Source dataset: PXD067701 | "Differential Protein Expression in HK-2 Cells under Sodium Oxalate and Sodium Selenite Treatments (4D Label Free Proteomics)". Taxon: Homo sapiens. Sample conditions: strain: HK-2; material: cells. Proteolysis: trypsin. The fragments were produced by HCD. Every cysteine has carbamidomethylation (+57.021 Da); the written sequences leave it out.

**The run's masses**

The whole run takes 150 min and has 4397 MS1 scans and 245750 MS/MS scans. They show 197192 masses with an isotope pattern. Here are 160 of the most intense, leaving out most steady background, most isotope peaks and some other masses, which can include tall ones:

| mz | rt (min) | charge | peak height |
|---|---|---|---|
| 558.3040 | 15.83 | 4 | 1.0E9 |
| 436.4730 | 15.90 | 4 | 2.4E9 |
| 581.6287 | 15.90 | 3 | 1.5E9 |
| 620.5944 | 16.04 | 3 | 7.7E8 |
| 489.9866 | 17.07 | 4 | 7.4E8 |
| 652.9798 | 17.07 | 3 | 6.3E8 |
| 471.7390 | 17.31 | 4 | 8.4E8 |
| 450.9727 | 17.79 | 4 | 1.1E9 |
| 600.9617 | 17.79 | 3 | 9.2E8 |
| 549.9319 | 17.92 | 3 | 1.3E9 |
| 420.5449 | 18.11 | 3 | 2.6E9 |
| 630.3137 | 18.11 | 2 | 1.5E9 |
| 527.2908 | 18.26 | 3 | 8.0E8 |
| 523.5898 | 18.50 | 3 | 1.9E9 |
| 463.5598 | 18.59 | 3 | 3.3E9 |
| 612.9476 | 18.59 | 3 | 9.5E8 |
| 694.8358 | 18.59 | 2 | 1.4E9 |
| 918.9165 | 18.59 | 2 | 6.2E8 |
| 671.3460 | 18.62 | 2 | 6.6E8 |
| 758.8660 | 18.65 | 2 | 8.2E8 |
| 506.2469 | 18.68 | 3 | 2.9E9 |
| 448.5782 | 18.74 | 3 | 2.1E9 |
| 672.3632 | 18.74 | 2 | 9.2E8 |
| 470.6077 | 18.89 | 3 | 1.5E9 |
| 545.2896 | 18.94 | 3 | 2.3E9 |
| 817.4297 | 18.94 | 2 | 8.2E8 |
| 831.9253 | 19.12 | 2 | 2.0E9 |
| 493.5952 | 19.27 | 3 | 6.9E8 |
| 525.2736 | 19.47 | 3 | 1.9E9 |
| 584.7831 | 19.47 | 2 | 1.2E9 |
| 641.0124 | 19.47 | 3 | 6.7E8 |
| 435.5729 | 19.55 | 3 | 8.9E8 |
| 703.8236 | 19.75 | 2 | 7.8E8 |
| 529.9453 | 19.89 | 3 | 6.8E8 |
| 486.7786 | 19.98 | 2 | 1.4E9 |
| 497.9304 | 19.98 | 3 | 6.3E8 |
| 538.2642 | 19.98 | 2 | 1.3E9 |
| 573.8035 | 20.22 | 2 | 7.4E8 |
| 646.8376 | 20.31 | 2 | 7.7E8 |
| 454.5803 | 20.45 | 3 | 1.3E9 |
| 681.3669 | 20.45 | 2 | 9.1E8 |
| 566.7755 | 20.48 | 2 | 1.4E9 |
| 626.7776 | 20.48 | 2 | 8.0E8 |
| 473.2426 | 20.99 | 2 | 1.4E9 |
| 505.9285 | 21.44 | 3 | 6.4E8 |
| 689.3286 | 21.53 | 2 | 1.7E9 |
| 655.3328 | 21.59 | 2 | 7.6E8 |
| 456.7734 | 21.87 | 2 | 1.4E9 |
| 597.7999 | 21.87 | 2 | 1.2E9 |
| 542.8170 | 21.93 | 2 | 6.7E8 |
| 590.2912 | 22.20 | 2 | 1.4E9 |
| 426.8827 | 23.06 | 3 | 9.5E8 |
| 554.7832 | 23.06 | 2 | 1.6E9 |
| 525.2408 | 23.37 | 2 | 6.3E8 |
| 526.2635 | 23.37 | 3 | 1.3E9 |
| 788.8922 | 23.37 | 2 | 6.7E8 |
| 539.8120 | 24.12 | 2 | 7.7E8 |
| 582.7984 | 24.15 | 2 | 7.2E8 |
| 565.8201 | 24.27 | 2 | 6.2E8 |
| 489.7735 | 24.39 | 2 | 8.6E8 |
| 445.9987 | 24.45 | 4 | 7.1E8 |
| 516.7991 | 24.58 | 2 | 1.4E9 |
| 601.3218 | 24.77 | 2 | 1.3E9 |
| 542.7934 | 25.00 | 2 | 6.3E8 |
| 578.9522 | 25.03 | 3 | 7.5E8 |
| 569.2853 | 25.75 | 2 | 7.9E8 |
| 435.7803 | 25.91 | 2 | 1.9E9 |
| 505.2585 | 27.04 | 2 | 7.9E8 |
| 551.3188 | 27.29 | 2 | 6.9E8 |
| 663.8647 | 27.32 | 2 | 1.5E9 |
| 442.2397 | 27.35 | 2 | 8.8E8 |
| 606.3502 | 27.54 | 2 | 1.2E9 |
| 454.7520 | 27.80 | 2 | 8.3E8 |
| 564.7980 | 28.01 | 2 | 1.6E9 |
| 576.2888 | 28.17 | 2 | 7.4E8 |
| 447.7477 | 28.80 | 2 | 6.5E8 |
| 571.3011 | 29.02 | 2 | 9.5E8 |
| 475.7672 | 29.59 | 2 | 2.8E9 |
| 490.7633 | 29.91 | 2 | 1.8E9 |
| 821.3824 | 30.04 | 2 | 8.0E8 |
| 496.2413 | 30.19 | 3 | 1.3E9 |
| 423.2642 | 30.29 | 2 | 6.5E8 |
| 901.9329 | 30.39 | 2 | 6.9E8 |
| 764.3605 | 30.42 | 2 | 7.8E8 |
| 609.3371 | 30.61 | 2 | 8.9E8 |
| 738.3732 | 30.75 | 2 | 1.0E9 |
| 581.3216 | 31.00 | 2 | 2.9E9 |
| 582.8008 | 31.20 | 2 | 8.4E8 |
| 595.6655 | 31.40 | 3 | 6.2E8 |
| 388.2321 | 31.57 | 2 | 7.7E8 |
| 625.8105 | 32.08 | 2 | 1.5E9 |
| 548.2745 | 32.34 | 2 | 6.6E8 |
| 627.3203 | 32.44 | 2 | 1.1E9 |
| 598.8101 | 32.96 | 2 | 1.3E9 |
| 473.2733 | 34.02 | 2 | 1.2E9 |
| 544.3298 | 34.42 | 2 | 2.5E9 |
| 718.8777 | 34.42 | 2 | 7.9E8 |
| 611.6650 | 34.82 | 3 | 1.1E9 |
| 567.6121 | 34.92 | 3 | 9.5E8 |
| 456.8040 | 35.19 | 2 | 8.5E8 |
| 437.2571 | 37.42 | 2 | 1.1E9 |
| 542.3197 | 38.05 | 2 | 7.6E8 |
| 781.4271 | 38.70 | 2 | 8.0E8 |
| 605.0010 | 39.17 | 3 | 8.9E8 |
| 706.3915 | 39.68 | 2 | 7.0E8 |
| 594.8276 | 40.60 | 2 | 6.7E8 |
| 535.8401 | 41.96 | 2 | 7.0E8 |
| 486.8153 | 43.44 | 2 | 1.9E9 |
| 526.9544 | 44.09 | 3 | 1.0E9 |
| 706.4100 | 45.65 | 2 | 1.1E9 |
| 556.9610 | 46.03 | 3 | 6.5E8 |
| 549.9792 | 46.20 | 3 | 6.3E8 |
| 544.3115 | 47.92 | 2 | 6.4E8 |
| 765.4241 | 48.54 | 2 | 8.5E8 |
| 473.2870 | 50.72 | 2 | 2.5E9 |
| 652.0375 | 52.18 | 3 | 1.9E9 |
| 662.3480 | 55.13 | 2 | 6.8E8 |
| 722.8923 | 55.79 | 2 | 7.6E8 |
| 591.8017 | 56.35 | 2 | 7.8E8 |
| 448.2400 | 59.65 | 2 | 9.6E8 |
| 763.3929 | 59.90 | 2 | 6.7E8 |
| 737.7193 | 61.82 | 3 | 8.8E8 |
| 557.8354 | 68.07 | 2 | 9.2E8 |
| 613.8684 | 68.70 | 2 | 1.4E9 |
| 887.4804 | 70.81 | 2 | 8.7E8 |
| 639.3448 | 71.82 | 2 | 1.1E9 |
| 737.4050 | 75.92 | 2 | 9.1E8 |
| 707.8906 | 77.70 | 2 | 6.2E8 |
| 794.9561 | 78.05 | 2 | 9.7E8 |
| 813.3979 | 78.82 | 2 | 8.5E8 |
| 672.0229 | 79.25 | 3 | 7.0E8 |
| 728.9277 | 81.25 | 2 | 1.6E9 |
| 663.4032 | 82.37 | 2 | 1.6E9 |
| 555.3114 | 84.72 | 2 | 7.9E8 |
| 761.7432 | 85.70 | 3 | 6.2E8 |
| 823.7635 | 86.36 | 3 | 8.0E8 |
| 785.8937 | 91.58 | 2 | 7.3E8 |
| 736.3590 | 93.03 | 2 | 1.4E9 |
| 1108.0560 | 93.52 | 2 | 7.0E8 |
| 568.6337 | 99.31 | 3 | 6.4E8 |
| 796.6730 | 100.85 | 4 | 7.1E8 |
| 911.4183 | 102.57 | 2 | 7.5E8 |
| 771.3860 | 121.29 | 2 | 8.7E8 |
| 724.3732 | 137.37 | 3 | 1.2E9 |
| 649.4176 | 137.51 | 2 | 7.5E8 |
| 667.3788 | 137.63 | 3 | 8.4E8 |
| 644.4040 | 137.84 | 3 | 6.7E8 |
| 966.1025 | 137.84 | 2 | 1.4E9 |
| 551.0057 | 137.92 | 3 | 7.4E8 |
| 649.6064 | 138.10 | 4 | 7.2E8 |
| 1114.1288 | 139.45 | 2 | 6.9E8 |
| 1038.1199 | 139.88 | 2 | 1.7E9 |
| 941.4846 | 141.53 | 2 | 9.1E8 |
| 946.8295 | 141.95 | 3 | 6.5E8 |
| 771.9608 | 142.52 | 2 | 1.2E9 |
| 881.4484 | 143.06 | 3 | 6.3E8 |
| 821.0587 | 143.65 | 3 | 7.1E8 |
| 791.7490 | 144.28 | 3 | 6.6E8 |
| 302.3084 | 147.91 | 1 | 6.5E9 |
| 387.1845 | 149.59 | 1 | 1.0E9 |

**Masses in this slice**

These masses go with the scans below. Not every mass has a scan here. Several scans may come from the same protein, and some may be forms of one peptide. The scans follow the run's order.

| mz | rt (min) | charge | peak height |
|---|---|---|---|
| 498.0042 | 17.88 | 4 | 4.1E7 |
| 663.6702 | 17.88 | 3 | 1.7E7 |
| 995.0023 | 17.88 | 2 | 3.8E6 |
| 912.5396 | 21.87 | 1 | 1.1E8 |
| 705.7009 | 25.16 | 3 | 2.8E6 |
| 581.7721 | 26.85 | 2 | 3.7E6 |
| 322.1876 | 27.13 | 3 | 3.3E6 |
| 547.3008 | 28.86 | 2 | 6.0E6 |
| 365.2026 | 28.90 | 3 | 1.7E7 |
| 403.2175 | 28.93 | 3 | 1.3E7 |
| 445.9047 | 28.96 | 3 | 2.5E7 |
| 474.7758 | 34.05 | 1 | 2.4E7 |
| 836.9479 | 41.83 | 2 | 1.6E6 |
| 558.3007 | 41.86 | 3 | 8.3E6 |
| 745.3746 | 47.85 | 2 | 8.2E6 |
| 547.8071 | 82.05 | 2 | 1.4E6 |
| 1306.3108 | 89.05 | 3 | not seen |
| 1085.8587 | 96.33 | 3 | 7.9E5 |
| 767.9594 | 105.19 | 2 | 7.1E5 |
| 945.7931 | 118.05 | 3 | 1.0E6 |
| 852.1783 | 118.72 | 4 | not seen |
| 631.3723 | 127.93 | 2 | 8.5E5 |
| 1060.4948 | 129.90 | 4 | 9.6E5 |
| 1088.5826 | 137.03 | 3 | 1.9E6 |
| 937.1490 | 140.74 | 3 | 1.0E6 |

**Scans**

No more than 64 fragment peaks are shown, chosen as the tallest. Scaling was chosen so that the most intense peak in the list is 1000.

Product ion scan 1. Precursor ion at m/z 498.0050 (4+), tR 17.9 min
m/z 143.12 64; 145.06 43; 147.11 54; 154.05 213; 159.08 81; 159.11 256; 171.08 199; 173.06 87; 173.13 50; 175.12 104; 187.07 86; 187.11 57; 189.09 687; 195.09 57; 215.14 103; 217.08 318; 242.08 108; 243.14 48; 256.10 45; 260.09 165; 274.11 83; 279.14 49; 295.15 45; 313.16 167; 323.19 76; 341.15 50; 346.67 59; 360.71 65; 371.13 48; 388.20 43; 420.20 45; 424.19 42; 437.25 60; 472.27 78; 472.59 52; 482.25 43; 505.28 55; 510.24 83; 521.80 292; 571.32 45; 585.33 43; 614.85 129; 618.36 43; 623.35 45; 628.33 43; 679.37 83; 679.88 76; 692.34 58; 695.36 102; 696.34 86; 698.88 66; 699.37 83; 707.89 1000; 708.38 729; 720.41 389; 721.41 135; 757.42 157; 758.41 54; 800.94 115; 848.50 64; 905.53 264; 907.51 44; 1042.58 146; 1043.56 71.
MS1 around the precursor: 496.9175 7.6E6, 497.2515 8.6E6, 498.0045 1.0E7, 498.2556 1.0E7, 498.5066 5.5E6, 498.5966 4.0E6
Peak assignments: 175.12 y1 +R | 437.25 y3 +VY | 623.35 y5 +SV | 720.41 y6 +P | 360.71 y6^2+ | 848.50 y7 +K | 905.53 y8 +G | 1042.58 y9 +H | 521.80 y9^2+ | 571.32 y10^2+ +V | 614.85 y11^2+ +S | 679.37 y12^2+ +E | 707.89 y13^2+ +G | 472.27 y13^3+ | 757.42 y14^2+ +V | 505.28 y14^3+ | 800.94 y15^2+ +S | 217.08 b2 +SE | 274.11 b3 +G | 698.88 y13-18^2+ | 699.37 y13-17^2+ | 256.10 b3-18 | 371.13 b4-18 | 189.09 a2 | 145.06 int. GD-28 | 159.08 int. EG-28 | 159.11 int. SV-28 | 173.06 int. GD | 187.07 int. EG | 187.11 int. SV | 195.09 int. HG | 242.08 int. GDS-18 | 260.09 int. GDS | 323.19 int. HGK
ID: SEGDSVGESVHGKPSVVYR
Chance of being right: 99%
Protein: Protein RER1 (RER1, O15258)

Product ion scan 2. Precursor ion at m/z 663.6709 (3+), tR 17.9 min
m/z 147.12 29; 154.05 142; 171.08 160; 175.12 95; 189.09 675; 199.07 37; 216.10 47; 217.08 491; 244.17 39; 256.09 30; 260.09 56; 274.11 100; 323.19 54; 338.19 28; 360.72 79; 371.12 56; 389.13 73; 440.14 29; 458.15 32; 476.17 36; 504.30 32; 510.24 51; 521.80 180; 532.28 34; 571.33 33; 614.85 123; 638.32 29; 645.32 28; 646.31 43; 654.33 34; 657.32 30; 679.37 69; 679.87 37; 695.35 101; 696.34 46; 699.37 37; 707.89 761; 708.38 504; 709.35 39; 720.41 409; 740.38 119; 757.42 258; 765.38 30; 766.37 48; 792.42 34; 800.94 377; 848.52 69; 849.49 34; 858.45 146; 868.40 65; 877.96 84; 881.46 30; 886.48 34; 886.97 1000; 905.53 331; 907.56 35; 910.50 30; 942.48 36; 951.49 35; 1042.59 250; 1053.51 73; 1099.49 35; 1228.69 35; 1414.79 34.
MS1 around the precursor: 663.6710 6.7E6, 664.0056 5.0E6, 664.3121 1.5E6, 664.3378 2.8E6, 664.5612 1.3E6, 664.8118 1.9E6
Same neutral mass as scan 1, at another charge and at about the same time. The peaks in common include scan 1's y9, y9^2+, y10^2+, y11^2+, y12^2+, y13^2+, y14^2+ and y15^2+.
Peak assignments: 175.12 y1 +R | 338.19 y2 +Y | 720.41 y6 | 848.52 y7 +K | 905.53 y8 +G | 1042.59 y9 +H | 521.80 y9^2+ | 571.33 y10^2+ +V | 1228.69 y11 +S | 614.85 y11^2+ | 679.37 y12^2+ +E | 1414.79 y13 +G | 707.89 y13^2+ | 757.42 y14^2+ +V | 800.94 y15^2+ +S | 858.45 y16^2+ +D | 886.97 y17^2+ +G | 951.49 y18^2+ +E | 217.08 b2 +SE | 274.11 b3 +G | 389.13 b4 +D | 476.17 b5 +S | 699.37 y13-17^2+ | 792.42 y15-17^2+ | 877.96 y17-18^2+ | 942.48 y18-18^2+ | 199.07 b2-18 | 256.09 b3-18 | 371.12 b4-18 | 458.15 b5-18 | 189.09 a2 | 260.09 int. GDS | 323.19 int. HGK
ID: SEGDSVGESVHGKPSVVYR
Chance of being right: 99%
Protein: Protein RER1 (RER1, O15258)

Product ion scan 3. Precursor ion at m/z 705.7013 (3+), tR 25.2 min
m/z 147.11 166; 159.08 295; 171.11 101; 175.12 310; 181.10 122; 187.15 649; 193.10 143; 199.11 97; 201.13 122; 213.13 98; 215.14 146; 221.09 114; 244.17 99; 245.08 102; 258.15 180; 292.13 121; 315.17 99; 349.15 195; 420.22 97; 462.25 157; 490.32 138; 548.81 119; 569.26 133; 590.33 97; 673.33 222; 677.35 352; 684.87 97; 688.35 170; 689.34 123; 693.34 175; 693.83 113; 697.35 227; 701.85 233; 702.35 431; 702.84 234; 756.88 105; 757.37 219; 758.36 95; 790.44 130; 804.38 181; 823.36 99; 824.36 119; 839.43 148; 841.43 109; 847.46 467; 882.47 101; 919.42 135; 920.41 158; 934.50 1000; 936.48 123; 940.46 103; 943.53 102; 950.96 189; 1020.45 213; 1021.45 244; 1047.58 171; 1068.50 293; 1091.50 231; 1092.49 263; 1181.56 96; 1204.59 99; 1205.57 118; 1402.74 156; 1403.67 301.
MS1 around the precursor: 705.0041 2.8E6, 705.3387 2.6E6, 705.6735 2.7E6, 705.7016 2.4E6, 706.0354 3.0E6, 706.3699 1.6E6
Peak assignments: 147.11 y1 +K | 462.25 y4 +SEV | 590.33 y5 +Q | 677.35 y6 +S | 790.44 y7 +L | 847.46 y8 +G | 934.50 y9 +S | 1047.58 y10 +I | 569.26 b6 | 940.46 b9 +KQD | 1068.50 b10 +Q | 258.15 int. ISG
ID: GGDPLEKQDQISGLSQSEVK
Chance of being right: 99%
Protein: Protein SCAF11 (SCAF11, Q99590)

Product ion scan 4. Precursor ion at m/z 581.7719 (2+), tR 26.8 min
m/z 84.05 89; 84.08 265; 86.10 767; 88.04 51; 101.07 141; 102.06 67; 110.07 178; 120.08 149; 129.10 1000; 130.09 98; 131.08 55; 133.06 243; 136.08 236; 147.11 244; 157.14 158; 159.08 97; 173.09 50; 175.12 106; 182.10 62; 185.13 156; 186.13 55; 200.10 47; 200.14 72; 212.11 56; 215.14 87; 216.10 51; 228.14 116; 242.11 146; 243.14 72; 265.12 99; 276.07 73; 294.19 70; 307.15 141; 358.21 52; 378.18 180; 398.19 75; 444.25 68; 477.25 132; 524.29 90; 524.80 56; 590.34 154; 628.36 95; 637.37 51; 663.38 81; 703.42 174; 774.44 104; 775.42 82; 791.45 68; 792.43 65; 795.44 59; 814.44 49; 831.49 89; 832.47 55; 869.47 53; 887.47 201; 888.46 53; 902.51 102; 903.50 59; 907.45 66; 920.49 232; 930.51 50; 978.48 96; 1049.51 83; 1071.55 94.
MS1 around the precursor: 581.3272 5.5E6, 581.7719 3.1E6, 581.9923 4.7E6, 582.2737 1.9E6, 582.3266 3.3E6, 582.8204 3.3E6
Peak assignments: no assignments
ID: no peptide assigned

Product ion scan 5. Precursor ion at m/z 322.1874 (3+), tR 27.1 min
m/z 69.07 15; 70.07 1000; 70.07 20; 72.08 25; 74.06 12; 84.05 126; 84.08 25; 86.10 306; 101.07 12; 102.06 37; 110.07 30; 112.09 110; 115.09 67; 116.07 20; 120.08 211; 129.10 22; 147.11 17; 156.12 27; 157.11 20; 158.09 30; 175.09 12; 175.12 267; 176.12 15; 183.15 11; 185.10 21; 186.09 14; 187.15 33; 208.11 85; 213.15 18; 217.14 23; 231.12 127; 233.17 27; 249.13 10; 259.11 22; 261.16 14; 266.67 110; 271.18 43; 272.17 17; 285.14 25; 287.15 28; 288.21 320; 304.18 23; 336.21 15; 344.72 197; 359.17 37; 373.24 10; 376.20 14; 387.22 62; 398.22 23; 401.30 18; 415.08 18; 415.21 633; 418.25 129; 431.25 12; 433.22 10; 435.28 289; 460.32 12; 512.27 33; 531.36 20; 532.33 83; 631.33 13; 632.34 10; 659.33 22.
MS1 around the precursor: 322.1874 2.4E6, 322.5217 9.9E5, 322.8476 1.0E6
Peak assignments: 175.12 y1 +R | 288.21 y2 +I | 435.28 y3 +F | 532.33 y4 +P | 266.67 y4^2+ | 344.72 y5^2+ +R | 418.25 y6^2+ +F | 433.22 b3 +EFR | 157.11 y1-18 | 158.09 y1-17 | 271.18 y2-17 | 336.21 y5-17^2+ | 259.11 b2-18 | 415.21 b3-18 | 208.11 b3-18^2+ | 512.27 b4-18 | 102.06 a1 | 249.13 a2 | 233.17 int. FI-28 | 261.16 int. FI | 304.18 int. FR | 70.07 imm. P | 84.05 imm. E-18 | 86.10 imm. L/I | 112.09 imm. R-17 | 120.08 imm. F | 176.12 y1 isotope
ID: EFRPFIR
Chance of being right: 99%
Protein: Protein RER1 (RER1, O15258)

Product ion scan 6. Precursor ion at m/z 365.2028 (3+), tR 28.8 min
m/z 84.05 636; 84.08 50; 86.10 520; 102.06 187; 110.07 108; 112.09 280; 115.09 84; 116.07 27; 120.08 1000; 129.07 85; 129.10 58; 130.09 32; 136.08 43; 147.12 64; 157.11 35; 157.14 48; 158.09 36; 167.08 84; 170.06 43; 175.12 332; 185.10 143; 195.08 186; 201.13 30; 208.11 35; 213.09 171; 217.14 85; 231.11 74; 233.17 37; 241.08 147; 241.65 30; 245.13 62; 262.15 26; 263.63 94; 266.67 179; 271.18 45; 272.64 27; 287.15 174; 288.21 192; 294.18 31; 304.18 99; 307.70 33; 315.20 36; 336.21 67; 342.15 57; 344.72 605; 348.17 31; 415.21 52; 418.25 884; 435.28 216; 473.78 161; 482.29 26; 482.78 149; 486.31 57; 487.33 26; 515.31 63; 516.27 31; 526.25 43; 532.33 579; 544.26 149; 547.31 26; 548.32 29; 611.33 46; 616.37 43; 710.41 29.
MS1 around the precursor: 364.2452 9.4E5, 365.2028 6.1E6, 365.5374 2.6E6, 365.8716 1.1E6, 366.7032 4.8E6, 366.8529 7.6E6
Against scan 5, this peptide measures about 129.05 Da heavier. The peaks in common include scan 5's y1, y2, y3, y4, y4^2+, y5^2+ and y6^2+.
Peak assignments: 175.12 y1 +R | 288.21 y2 +I | 435.28 y3 +F | 532.33 y4 +P | 266.67 y4^2+ | 344.72 y5^2+ +R | 418.25 y6^2+ +F | 482.78 y7^2+ +E | 157.11 y1-18 | 158.09 y1-17 | 271.18 y2-17 | 515.31 y4-17 | 336.21 y5-17^2+ | 473.78 y7-18^2+ | 241.08 b2-18 | 544.26 b4-18 | 102.06 a1 | 217.14 int. PF-28 | 245.13 int. PF | 304.18 int. FR | 84.05 imm. E-18 | 86.10 imm. L/I | 112.09 imm. R-17 | 120.08 imm. F
ID: EEFRPFIR
Chance of being right: 99%
Protein: Protein RER1 (RER1, O15258)

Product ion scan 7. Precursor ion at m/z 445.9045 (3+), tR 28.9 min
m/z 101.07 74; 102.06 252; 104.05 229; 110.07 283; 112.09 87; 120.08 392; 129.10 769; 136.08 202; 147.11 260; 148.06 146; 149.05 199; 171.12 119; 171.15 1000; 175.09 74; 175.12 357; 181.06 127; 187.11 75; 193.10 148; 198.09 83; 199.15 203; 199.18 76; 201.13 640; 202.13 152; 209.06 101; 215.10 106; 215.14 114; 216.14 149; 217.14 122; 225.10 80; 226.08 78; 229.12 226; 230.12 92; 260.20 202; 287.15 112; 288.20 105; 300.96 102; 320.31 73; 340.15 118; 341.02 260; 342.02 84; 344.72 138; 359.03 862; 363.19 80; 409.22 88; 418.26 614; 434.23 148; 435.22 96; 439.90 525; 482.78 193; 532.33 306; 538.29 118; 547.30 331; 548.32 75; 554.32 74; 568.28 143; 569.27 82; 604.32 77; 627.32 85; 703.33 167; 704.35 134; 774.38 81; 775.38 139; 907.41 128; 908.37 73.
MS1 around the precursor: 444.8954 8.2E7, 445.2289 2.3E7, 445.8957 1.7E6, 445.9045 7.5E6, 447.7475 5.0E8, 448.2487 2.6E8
Relative to scan 6, the neutral mass is about 242.11 Da heavier. Shared peaks include that scan's y1, y2, y4, y5^2+, y6^2+ and y7^2+.
Peak assignments: 175.12 y1 +R | 288.20 y2 +I | 532.33 y4 +PF | 344.72 y5^2+ +R | 418.26 y6^2+ +F | 482.78 y7^2+ +E | 547.30 y8^2+ +E | 604.32 y9^2+ +N | 538.29 y8-18^2+ | 225.10 b2-18 | 226.08 b2-17 | 101.07 a1 | 439.90 prec-18^3+ | 102.06 imm. E | 112.09 imm. R-17 | 120.08 imm. F
ID: QNEEFRPFIR
Chance of being right: 99%
Protein: Protein RER1 (RER1, O15258)

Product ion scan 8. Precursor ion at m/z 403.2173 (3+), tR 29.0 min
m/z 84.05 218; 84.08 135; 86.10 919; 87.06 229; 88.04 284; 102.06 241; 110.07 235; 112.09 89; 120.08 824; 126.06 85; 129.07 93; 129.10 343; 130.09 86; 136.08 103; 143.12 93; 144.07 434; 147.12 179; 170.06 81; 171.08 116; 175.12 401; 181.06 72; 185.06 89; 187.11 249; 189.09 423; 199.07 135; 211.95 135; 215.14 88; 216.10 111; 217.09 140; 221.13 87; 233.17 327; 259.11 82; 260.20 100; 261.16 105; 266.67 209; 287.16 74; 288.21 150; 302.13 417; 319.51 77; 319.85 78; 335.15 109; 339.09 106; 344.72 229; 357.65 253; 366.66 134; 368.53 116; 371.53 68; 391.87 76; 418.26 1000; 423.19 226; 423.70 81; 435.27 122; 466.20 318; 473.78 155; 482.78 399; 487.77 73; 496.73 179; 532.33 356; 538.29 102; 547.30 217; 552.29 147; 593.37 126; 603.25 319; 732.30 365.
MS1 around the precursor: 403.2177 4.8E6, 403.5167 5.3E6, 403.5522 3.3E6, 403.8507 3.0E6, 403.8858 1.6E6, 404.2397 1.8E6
Against scan 6, this peptide measures about 114.04 Da heavier. The two peak together, so the shorter may have broken off the longer in the ion source. Recurring here: that scan's y1, y2, y3, y4, y4^2+, y5^2+, y6^2+ and y7^2+.
Peak assignments: 175.12 y1 +R | 288.21 y2 +I | 435.27 y3 +F | 532.33 y4 +P | 266.67 y4^2+ | 344.72 y5^2+ +R | 418.26 y6^2+ +F | 482.78 y7^2+ +E | 547.30 y8^2+ +E | 473.78 y7-18^2+ | 538.29 y8-18^2+ | 87.06 a1 | 216.10 a2 | 84.05 imm. E-18 | 86.10 imm. L/I | 102.06 imm. E | 112.09 imm. R-17 | 120.08 imm. F
ID: NEEFRPFIR
Chance of being right: 99%
Protein: Protein RER1 (RER1, O15258)

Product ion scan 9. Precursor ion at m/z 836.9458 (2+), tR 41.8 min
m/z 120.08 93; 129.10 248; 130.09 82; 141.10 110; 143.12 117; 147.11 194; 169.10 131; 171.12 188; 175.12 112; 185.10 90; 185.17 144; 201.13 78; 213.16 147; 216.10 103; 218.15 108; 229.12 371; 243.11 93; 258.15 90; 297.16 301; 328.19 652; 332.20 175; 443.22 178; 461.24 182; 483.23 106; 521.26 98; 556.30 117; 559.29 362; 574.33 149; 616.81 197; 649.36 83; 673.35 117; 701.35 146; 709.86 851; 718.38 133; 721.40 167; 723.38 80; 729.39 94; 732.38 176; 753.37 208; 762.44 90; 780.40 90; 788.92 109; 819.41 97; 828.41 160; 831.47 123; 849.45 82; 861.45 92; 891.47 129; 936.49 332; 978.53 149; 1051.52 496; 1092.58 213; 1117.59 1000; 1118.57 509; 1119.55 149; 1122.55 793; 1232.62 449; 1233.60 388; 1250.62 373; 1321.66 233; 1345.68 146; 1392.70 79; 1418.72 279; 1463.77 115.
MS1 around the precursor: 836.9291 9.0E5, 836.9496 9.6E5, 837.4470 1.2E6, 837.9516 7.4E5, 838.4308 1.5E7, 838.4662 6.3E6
Peak assignments: 147.11 y1 +K | 218.15 y2 +A | 521.26 y5 +SES | 649.36 y6 +K | 762.44 y7 +L | 891.47 y8 +E | 1117.59 y10 +PE | 559.29 y10^2+ | 1232.62 y11 +D | 616.81 y11^2+ | 1345.68 y12 +L | 673.35 y12^2+ | 780.40 y14^2+ +DV | 229.12 b2 +ID | 328.19 b3 +V | 556.30 b5 +LD | 129.10 y1-18 | 130.09 y1-17 | 201.13 a2 | 828.41 prec-17^2+
ID: IDVLDPEELKSESAK
Chance of being right: 99%
Protein: Protein PBDC1 (PBDC1, Q9BVG4)

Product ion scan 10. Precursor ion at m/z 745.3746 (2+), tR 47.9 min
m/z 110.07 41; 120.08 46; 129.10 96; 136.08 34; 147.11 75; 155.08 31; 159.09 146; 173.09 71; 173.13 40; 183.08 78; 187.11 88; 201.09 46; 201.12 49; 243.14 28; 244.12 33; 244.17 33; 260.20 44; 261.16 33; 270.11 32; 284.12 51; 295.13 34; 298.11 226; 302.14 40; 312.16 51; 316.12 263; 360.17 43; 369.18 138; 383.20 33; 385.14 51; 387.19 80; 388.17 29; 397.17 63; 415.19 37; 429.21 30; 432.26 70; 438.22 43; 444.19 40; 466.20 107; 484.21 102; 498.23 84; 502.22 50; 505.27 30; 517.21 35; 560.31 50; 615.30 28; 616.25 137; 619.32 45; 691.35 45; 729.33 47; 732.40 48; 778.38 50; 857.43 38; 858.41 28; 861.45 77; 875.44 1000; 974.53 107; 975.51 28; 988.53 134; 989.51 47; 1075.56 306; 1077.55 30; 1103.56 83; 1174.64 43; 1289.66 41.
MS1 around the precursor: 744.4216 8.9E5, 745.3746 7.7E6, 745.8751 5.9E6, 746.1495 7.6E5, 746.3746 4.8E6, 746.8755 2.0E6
Peak assignments: 147.11 y1 +K | 260.20 y2 +L | 432.26 y4 +GD | 560.31 y5 +Q | 691.35 y6 +M | 778.38 y7 +S | 875.44 y8 +P | 438.22 y8^2+ | 988.53 y9 +L | 1075.56 y10 +S | 1289.66 y12 +DV | 201.09 b2 +EA | 316.12 b3 +D | 415.19 b4 +V | 502.22 b5 +S | 615.30 b6 +L | 129.10 y1-18 | 857.43 y8-18 | 858.41 y8-17 | 183.08 b2-18 | 298.11 b3-18 | 397.17 b4-18 | 484.21 b5-18 | 173.09 a2 | 387.19 a4 | 187.11 int. VS | 302.14 int. DVS | 444.19 int. PSMQ | 616.25 int. PSMQGD
ID: EADVSLPSMQGDLK
Chance of being right: 99%
Protein: Protein AHNAK2 (AHNAK2, Q8IVF2)

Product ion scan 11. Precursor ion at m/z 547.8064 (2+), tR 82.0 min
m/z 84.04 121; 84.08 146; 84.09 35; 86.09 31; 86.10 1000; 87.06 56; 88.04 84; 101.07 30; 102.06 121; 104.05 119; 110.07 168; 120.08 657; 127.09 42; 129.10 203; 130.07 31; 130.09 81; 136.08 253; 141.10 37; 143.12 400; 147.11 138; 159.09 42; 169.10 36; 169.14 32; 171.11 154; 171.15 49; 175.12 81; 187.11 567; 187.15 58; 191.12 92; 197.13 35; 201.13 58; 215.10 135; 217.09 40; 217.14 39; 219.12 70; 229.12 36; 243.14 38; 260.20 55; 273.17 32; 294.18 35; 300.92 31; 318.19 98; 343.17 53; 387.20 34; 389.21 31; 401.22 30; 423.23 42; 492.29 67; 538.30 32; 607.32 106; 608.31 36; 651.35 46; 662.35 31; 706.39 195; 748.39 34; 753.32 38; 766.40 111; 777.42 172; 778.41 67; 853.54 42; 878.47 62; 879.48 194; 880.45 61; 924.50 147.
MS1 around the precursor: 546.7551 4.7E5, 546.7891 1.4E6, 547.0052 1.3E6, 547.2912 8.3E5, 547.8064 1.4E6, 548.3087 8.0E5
Peak assignments: 147.11 y1 +K | 260.20 y2 +L | 492.29 y4 +TM | 607.32 y5 +D | 706.39 y6 +V | 777.42 y7 +A | 389.21 y7^2+ | 924.50 y8 +F | 171.11 b2 +GI | 318.19 b3 +F | 129.10 y1-18 | 130.09 y1-17 | 143.12 a2 | 187.11 int. VD-28 | 191.12 int. FA-28 | 215.10 int. VD | 217.09 int. DT | 219.12 int. FA | 84.08 imm. K-17 | 86.10 imm. L/I | 88.04 imm. D | 104.05 imm. M | 120.08 imm. F
ID: GIFAVDTMLK
Chance of being right: 99%
Protein: E3 ubiquitin-protein ligase TRIP12 (TRIP12, Q14669)

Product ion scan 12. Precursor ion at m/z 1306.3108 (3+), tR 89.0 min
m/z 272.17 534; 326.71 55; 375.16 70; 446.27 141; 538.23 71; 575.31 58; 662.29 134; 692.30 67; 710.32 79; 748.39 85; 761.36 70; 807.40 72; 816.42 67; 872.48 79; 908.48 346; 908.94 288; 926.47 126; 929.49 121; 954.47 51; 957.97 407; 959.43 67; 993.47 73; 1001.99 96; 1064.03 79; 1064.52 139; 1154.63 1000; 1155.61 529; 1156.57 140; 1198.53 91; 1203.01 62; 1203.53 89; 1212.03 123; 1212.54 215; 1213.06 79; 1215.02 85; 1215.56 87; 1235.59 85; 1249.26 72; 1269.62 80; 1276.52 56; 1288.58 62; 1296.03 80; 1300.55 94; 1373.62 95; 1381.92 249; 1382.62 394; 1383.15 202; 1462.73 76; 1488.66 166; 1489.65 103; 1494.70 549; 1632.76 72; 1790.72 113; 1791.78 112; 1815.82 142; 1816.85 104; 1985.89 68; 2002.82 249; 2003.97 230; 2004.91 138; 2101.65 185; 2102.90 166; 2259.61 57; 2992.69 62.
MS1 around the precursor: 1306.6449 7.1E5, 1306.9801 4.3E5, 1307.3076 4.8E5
Peak assignments: 446.27 y3 +WLK | 872.48 y7 | 1154.63 y10 +PQG | 1269.62 y11 +D | 816.42 y14^2+ +HPQ | 957.97 y17^2+ +VPS | 1064.03 y19^2+ +PD | 710.32 b6 | 1494.70 b27^2+ | 807.40 y14-18^2+ | 1815.82 y32-17^2+ | 692.30 b6-18 | 1985.89 b18-17 | 1203.53 b22-17^2+ | 1373.62 b25-17^2+ | 538.23 int. PYNY | 662.29 int. PSHPQD
ID: ATPYNYPVPVRDDGNMPDVPSHPQDPQGPSLEWLK
Chance of being right: 90%
Protein: NADH dehydrogenase [ubiquinone] 1 alpha subcomplex subunit 3 (NDUFA3, O95167)

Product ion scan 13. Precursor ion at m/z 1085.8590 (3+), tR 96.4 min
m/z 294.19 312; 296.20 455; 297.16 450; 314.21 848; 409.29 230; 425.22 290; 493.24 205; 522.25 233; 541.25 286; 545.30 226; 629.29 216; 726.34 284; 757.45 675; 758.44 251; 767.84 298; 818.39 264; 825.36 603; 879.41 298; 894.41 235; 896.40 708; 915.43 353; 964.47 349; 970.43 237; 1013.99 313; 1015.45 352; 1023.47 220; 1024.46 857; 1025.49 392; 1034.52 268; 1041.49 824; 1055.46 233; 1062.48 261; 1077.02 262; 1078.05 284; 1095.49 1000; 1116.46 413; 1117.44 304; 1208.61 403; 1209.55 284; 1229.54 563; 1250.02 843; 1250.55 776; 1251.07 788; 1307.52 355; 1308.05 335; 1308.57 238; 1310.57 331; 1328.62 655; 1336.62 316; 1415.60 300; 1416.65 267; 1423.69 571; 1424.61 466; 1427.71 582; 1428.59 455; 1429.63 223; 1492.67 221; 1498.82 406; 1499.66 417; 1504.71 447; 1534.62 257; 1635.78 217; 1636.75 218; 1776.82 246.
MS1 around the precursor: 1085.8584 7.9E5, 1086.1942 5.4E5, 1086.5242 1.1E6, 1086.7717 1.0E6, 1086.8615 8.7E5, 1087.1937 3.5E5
Peak assignments: 294.19 y2 +FK | 425.22 y3 +M | 726.34 y5 +WD | 1116.46 y8 +CTE | 1229.54 y9 +I | 1328.62 y10 +V | 1635.78 y13 +HAV | 818.39 y13^2+ | 1055.46 y18^2+ | 1250.02 y21^2+ +PYE | 314.21 b3 +LVT | 757.45 b7 | 1492.67 b13 | 879.41 b16^2+ +GAH | 964.47 b18^2+ +AV | 1013.99 b19^2+ +V | 522.25 y4-18 | 1310.57 y10-18 | 296.20 b3-18 | 409.29 b4-18
ID: LVTISKDPYEACDGAHAVVICTEWDMFK
Chance of being right: 90%
Protein: UDP-glucose 6-dehydrogenase (UGDH, O60701)

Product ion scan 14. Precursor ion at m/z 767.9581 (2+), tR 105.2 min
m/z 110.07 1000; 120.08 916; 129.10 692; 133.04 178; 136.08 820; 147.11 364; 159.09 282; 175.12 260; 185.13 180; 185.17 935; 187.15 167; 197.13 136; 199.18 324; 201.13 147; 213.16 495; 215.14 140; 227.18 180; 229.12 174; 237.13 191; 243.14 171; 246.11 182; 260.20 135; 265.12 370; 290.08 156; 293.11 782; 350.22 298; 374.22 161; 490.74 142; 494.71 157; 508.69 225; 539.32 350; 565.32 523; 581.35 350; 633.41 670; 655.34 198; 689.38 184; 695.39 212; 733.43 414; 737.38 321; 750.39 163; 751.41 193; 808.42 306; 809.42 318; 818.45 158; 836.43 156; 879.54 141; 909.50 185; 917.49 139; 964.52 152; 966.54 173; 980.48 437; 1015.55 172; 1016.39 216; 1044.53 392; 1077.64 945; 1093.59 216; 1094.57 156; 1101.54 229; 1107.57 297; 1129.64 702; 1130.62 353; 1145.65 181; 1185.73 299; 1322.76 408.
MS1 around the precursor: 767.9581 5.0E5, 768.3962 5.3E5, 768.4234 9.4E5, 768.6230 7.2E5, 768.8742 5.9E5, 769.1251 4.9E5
Peak assignments: 147.11 y1 +K | 260.20 y2 +I | 633.41 y5 +PYL | 879.54 y7 +FV | 1077.64 y9 +PT | 539.32 y9^2+ | 1322.76 y12 +SGT | 213.16 b2 +IV | 129.10 y1-18 | 185.17 a2 | 246.11 int. SGT | 120.08 imm. F | 136.08 imm. Y
ID: IVSGTPTFVPYLIK
Chance of being right: 85%
Protein: Neuronal cell adhesion molecule (NRCAM, Q92823)

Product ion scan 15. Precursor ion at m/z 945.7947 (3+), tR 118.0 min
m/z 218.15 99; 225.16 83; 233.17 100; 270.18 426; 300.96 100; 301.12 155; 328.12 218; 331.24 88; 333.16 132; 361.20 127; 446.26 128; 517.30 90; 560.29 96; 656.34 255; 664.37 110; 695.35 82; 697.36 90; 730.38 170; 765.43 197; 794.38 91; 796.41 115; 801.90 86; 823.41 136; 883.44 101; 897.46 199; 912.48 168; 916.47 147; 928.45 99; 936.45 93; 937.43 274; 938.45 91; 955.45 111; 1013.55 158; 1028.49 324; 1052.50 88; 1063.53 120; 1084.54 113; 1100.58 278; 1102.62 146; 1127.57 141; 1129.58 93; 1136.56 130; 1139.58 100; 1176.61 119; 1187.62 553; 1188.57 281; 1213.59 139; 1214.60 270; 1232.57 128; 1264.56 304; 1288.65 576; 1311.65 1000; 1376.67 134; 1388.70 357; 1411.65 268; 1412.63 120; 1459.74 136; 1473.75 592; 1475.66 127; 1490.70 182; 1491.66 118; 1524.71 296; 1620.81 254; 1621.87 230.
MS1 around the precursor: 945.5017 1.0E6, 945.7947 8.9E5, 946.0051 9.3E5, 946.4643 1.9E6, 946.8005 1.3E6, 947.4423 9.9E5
Peak assignments: 796.41 y6 | 897.46 y7 +T | 1028.49 y8 +M | 1127.57 y9 +V | 1214.60 y10 +S | 1311.65 y11 +P | 656.34 y11^2+ | 937.43 b8 | 1264.56 b11 +PDD | 1524.71 b13 +FL
ID: KTFESTENPDDFLPSVMTCVNYLK
Chance of being right: 90%
Protein: E3 ubiquitin-protein ligase TRIP12 (TRIP12, Q14669)

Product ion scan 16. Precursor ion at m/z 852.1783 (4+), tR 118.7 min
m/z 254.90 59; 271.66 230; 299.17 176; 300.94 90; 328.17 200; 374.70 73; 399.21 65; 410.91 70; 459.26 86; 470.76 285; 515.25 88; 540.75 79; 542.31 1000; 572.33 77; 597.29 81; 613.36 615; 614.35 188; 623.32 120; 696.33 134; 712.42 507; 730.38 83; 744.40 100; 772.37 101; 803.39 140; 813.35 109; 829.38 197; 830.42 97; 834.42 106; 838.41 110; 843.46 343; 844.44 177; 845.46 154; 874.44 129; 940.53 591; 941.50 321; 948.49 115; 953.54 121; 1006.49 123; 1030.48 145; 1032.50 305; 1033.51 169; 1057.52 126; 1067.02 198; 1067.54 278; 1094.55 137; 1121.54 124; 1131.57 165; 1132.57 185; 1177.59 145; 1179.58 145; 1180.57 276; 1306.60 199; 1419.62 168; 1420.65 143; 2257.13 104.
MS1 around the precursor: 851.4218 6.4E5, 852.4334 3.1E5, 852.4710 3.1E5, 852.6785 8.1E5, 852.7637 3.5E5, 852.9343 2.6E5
Peak assignments: 542.31 y5 | 271.66 y5^2+ | 613.36 y6 +A | 712.42 y7 +V | 843.46 y8 +M | 940.53 y9 +P | 470.76 y9^2+ | 1131.57 y22^2+ | 299.17 b3 +VQA | 772.37 b7 | 623.32 b6-18 | 1030.48 b10-17 | 328.17 int. PMV
ID: VQALNDMGFAPEPAVVMGHSGEDLPMVAPGNVR
Chance of being right: 90%
Protein: Neuronal cell adhesion molecule (NRCAM, Q92823)

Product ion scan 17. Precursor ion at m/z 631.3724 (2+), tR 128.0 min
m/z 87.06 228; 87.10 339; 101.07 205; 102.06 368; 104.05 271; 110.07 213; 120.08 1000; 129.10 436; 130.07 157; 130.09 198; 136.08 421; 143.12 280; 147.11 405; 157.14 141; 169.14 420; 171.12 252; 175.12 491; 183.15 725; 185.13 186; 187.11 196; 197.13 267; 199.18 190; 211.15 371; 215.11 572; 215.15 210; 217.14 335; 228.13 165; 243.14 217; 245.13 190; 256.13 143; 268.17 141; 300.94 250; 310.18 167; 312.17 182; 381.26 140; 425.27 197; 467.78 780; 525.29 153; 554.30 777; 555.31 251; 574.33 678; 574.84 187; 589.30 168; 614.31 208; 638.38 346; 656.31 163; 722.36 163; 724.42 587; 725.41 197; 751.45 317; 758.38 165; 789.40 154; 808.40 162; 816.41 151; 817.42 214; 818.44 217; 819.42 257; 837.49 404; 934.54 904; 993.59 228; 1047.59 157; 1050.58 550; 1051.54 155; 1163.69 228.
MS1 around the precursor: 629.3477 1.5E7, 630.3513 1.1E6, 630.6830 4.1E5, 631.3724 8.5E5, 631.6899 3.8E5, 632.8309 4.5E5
Peak assignments: 147.11 y1 +K | 310.18 y2 +Y | 554.30 y4 +PF | 724.42 y6 +GL | 837.49 y7 +L | 934.54 y8 +P | 467.78 y8^2+ | 215.11 b2 +VD | 129.10 y1-18 | 130.09 y1-17 | 187.11 a2 | 120.08 imm. F | 136.08 imm. Y
ID: VDLPLGLPFYK
Chance of being right: 99%
Protein: E3 ubiquitin-protein ligase TRIP12 (TRIP12, Q14669)

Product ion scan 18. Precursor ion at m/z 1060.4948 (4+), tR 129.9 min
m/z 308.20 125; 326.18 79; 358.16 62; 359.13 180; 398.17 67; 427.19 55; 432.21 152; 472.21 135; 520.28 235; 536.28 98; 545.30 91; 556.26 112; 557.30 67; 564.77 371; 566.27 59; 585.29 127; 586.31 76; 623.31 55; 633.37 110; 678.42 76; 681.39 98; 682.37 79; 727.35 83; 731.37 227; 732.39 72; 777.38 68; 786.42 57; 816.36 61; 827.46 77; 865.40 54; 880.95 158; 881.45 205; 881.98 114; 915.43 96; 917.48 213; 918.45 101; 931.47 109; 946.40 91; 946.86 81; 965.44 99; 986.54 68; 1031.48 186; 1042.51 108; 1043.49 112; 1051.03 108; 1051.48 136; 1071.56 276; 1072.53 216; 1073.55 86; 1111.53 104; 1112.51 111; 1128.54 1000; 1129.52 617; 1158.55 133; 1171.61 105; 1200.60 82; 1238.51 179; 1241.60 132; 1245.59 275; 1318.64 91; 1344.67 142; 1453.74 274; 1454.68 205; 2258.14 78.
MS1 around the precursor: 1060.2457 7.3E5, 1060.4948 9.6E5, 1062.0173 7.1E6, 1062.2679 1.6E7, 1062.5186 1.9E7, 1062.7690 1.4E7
Peak assignments: 432.21 y3 +CPR | 545.30 y4 +L | 731.37 y5 +W | 1031.48 y8 +NGE | 1128.54 y9 +P | 564.77 y9^2+ | 1241.60 y10 +I | 727.35 y12^2+ +PD | 880.95 y15^2+ +PPL | 359.13 b4 | 472.21 b5 +L | 585.29 b6 +L | 1238.51 b21^2+ | 1111.53 y9-17 | 556.26 y9-17^2+ | 557.30 a6 | 308.20 int. PPL | 398.17 int. PNGE | 520.28 int. PPLPD | 881.45 y15^2+ isotope
ID: DGGELLCCDACISSYHIHCLNPPLPDIPNGEWLCPR via the M+3 peak
Chance of being right: 90%
Protein: Chromodomain-helicase-DNA-binding protein 3 (CHD3, Q12873)

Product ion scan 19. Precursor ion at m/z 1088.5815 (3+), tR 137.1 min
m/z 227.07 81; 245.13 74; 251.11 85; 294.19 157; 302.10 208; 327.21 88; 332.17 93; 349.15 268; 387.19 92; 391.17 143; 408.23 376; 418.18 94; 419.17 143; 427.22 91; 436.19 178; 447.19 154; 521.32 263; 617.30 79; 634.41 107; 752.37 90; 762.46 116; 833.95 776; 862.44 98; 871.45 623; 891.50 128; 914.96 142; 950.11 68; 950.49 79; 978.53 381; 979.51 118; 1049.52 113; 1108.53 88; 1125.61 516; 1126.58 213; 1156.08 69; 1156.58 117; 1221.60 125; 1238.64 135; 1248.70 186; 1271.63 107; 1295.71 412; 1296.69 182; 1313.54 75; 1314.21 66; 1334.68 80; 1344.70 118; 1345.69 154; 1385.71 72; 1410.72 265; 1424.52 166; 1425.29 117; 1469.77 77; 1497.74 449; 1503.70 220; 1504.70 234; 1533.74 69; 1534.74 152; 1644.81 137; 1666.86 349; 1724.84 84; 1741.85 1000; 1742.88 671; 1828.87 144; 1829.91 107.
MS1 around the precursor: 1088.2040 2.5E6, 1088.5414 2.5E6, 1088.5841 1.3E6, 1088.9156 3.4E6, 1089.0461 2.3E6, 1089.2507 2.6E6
Peak assignments: 1248.70 y11 | 1666.86 y15 | 833.95 y15^2+ | 1156.08 y20^2+ | 327.21 b3 +IVN | 1296.69 b12 | 1156.58 y20^2+ isotope
ID: IVNPTLDSLTLEWDPPSHPNGILTEYTLK
Chance of being right: 60%
Protein: Neuronal cell adhesion molecule (NRCAM, Q92823), if the peptide is right

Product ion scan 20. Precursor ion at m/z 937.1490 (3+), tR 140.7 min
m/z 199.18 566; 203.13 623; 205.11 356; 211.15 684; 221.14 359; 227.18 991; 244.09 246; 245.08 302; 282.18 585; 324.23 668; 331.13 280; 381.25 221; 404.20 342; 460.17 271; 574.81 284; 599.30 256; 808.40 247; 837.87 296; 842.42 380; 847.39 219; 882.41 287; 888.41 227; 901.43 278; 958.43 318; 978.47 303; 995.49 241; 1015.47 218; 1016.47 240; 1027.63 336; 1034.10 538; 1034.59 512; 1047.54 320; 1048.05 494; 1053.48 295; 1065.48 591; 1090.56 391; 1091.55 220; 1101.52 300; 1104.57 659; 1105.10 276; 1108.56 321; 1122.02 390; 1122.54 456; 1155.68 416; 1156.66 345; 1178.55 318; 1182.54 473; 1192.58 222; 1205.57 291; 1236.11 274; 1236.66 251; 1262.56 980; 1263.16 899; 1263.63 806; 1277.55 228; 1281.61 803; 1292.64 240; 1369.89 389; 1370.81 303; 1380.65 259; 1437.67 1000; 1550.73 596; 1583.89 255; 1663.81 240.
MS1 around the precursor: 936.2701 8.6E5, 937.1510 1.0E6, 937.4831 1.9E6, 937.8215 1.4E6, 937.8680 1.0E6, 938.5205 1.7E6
Peak assignments: 901.43 y7 | 1277.55 y10 +NFD | 958.43 y15^2+ | 1065.48 y17^2+ +TL | 1122.02 y18^2+ +I | 1178.55 y19^2+ +L | 1205.57 y20-17^2+
ID: SVVPALITLLQMEHNFDIMNHACR
Chance of being right: 90%
Protein: E3 ubiquitin-protein ligase TRIP12 (TRIP12, Q14669)

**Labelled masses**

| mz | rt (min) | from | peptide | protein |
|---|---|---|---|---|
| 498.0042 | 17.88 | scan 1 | SEGDSVGESVHGKPSVVYR | RER1 |
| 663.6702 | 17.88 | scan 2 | SEGDSVGESVHGKPSVVYR | RER1 |
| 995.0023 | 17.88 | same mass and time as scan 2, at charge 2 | SEGDSVGESVHGKPSVVYR | RER1 |
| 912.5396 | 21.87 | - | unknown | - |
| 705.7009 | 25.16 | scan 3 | GGDPLEKQDQISGLSQSEVK | SCAF11 |
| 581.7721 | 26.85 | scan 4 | unknown | - |
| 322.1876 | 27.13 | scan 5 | EFRPFIR | RER1 |
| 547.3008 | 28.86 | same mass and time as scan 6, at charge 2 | EEFRPFIR | RER1 |
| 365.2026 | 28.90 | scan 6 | EEFRPFIR | RER1 |
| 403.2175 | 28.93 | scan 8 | NEEFRPFIR | RER1 |
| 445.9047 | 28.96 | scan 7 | QNEEFRPFIR | RER1 |
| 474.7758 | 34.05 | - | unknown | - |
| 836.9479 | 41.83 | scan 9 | IDVLDPEELKSESAK | PBDC1 |
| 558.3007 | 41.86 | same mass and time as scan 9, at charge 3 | IDVLDPEELKSESAK | PBDC1 |
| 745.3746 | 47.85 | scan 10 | EADVSLPSMQGDLK | AHNAK2 |
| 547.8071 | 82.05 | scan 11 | GIFAVDTMLK | TRIP12 |
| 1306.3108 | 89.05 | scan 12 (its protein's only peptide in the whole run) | ATPYNYPVPVRDDGNMPDVPSHPQDPQGPSLEWLK | NDUFA3 (rests on one peptide) |
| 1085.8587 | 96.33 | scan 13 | LVTISKDPYEACDGAHAVVICTEWDMFK | UGDH |
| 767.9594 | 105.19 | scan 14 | IVSGTPTFVPYLIK | NRCAM |
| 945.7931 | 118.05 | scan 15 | KTFESTENPDDFLPSVMTCVNYLK | TRIP12 |
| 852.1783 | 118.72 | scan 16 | VQALNDMGFAPEPAVVMGHSGEDLPMVAPGNVR | NRCAM |
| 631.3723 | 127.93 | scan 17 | VDLPLGLPFYK | TRIP12 |
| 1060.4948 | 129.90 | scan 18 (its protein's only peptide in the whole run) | DGGELLCCDACISSYHIHCLNPPLPDIPNGEWLCPR via the M+3 peak | CHD3 (rests on one peptide) |
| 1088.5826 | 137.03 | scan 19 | IVNPTLDSLTLEWDPPSHPNGILTEYTLK (uncertain) | NRCAM, if the peptide is right |
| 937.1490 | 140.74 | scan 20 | SVVPALITLLQMEHNFDIMNHACR | TRIP12 |

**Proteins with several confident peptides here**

- Scans 1, 2, 5, 6, 7 and 8: 5 peptides of Protein RER1 (RER1, O15258). These scans cover residues 2-20 and 105-114 of its 196 residues.
- Scans 11, 15, 17 and 20: 4 peptides of E3 ubiquitin-protein ligase TRIP12 (TRIP12, Q14669). These scans cover residues 480-503, 742-751, 1714-1724 and 1941-1964 of its 1992 residues.
- Scans 14 and 16: 2 peptides of Neuronal cell adhesion molecule (NRCAM, Q92823). These scans cover residues 807-853 of its 1304 residues. Scan 19 may belong here too.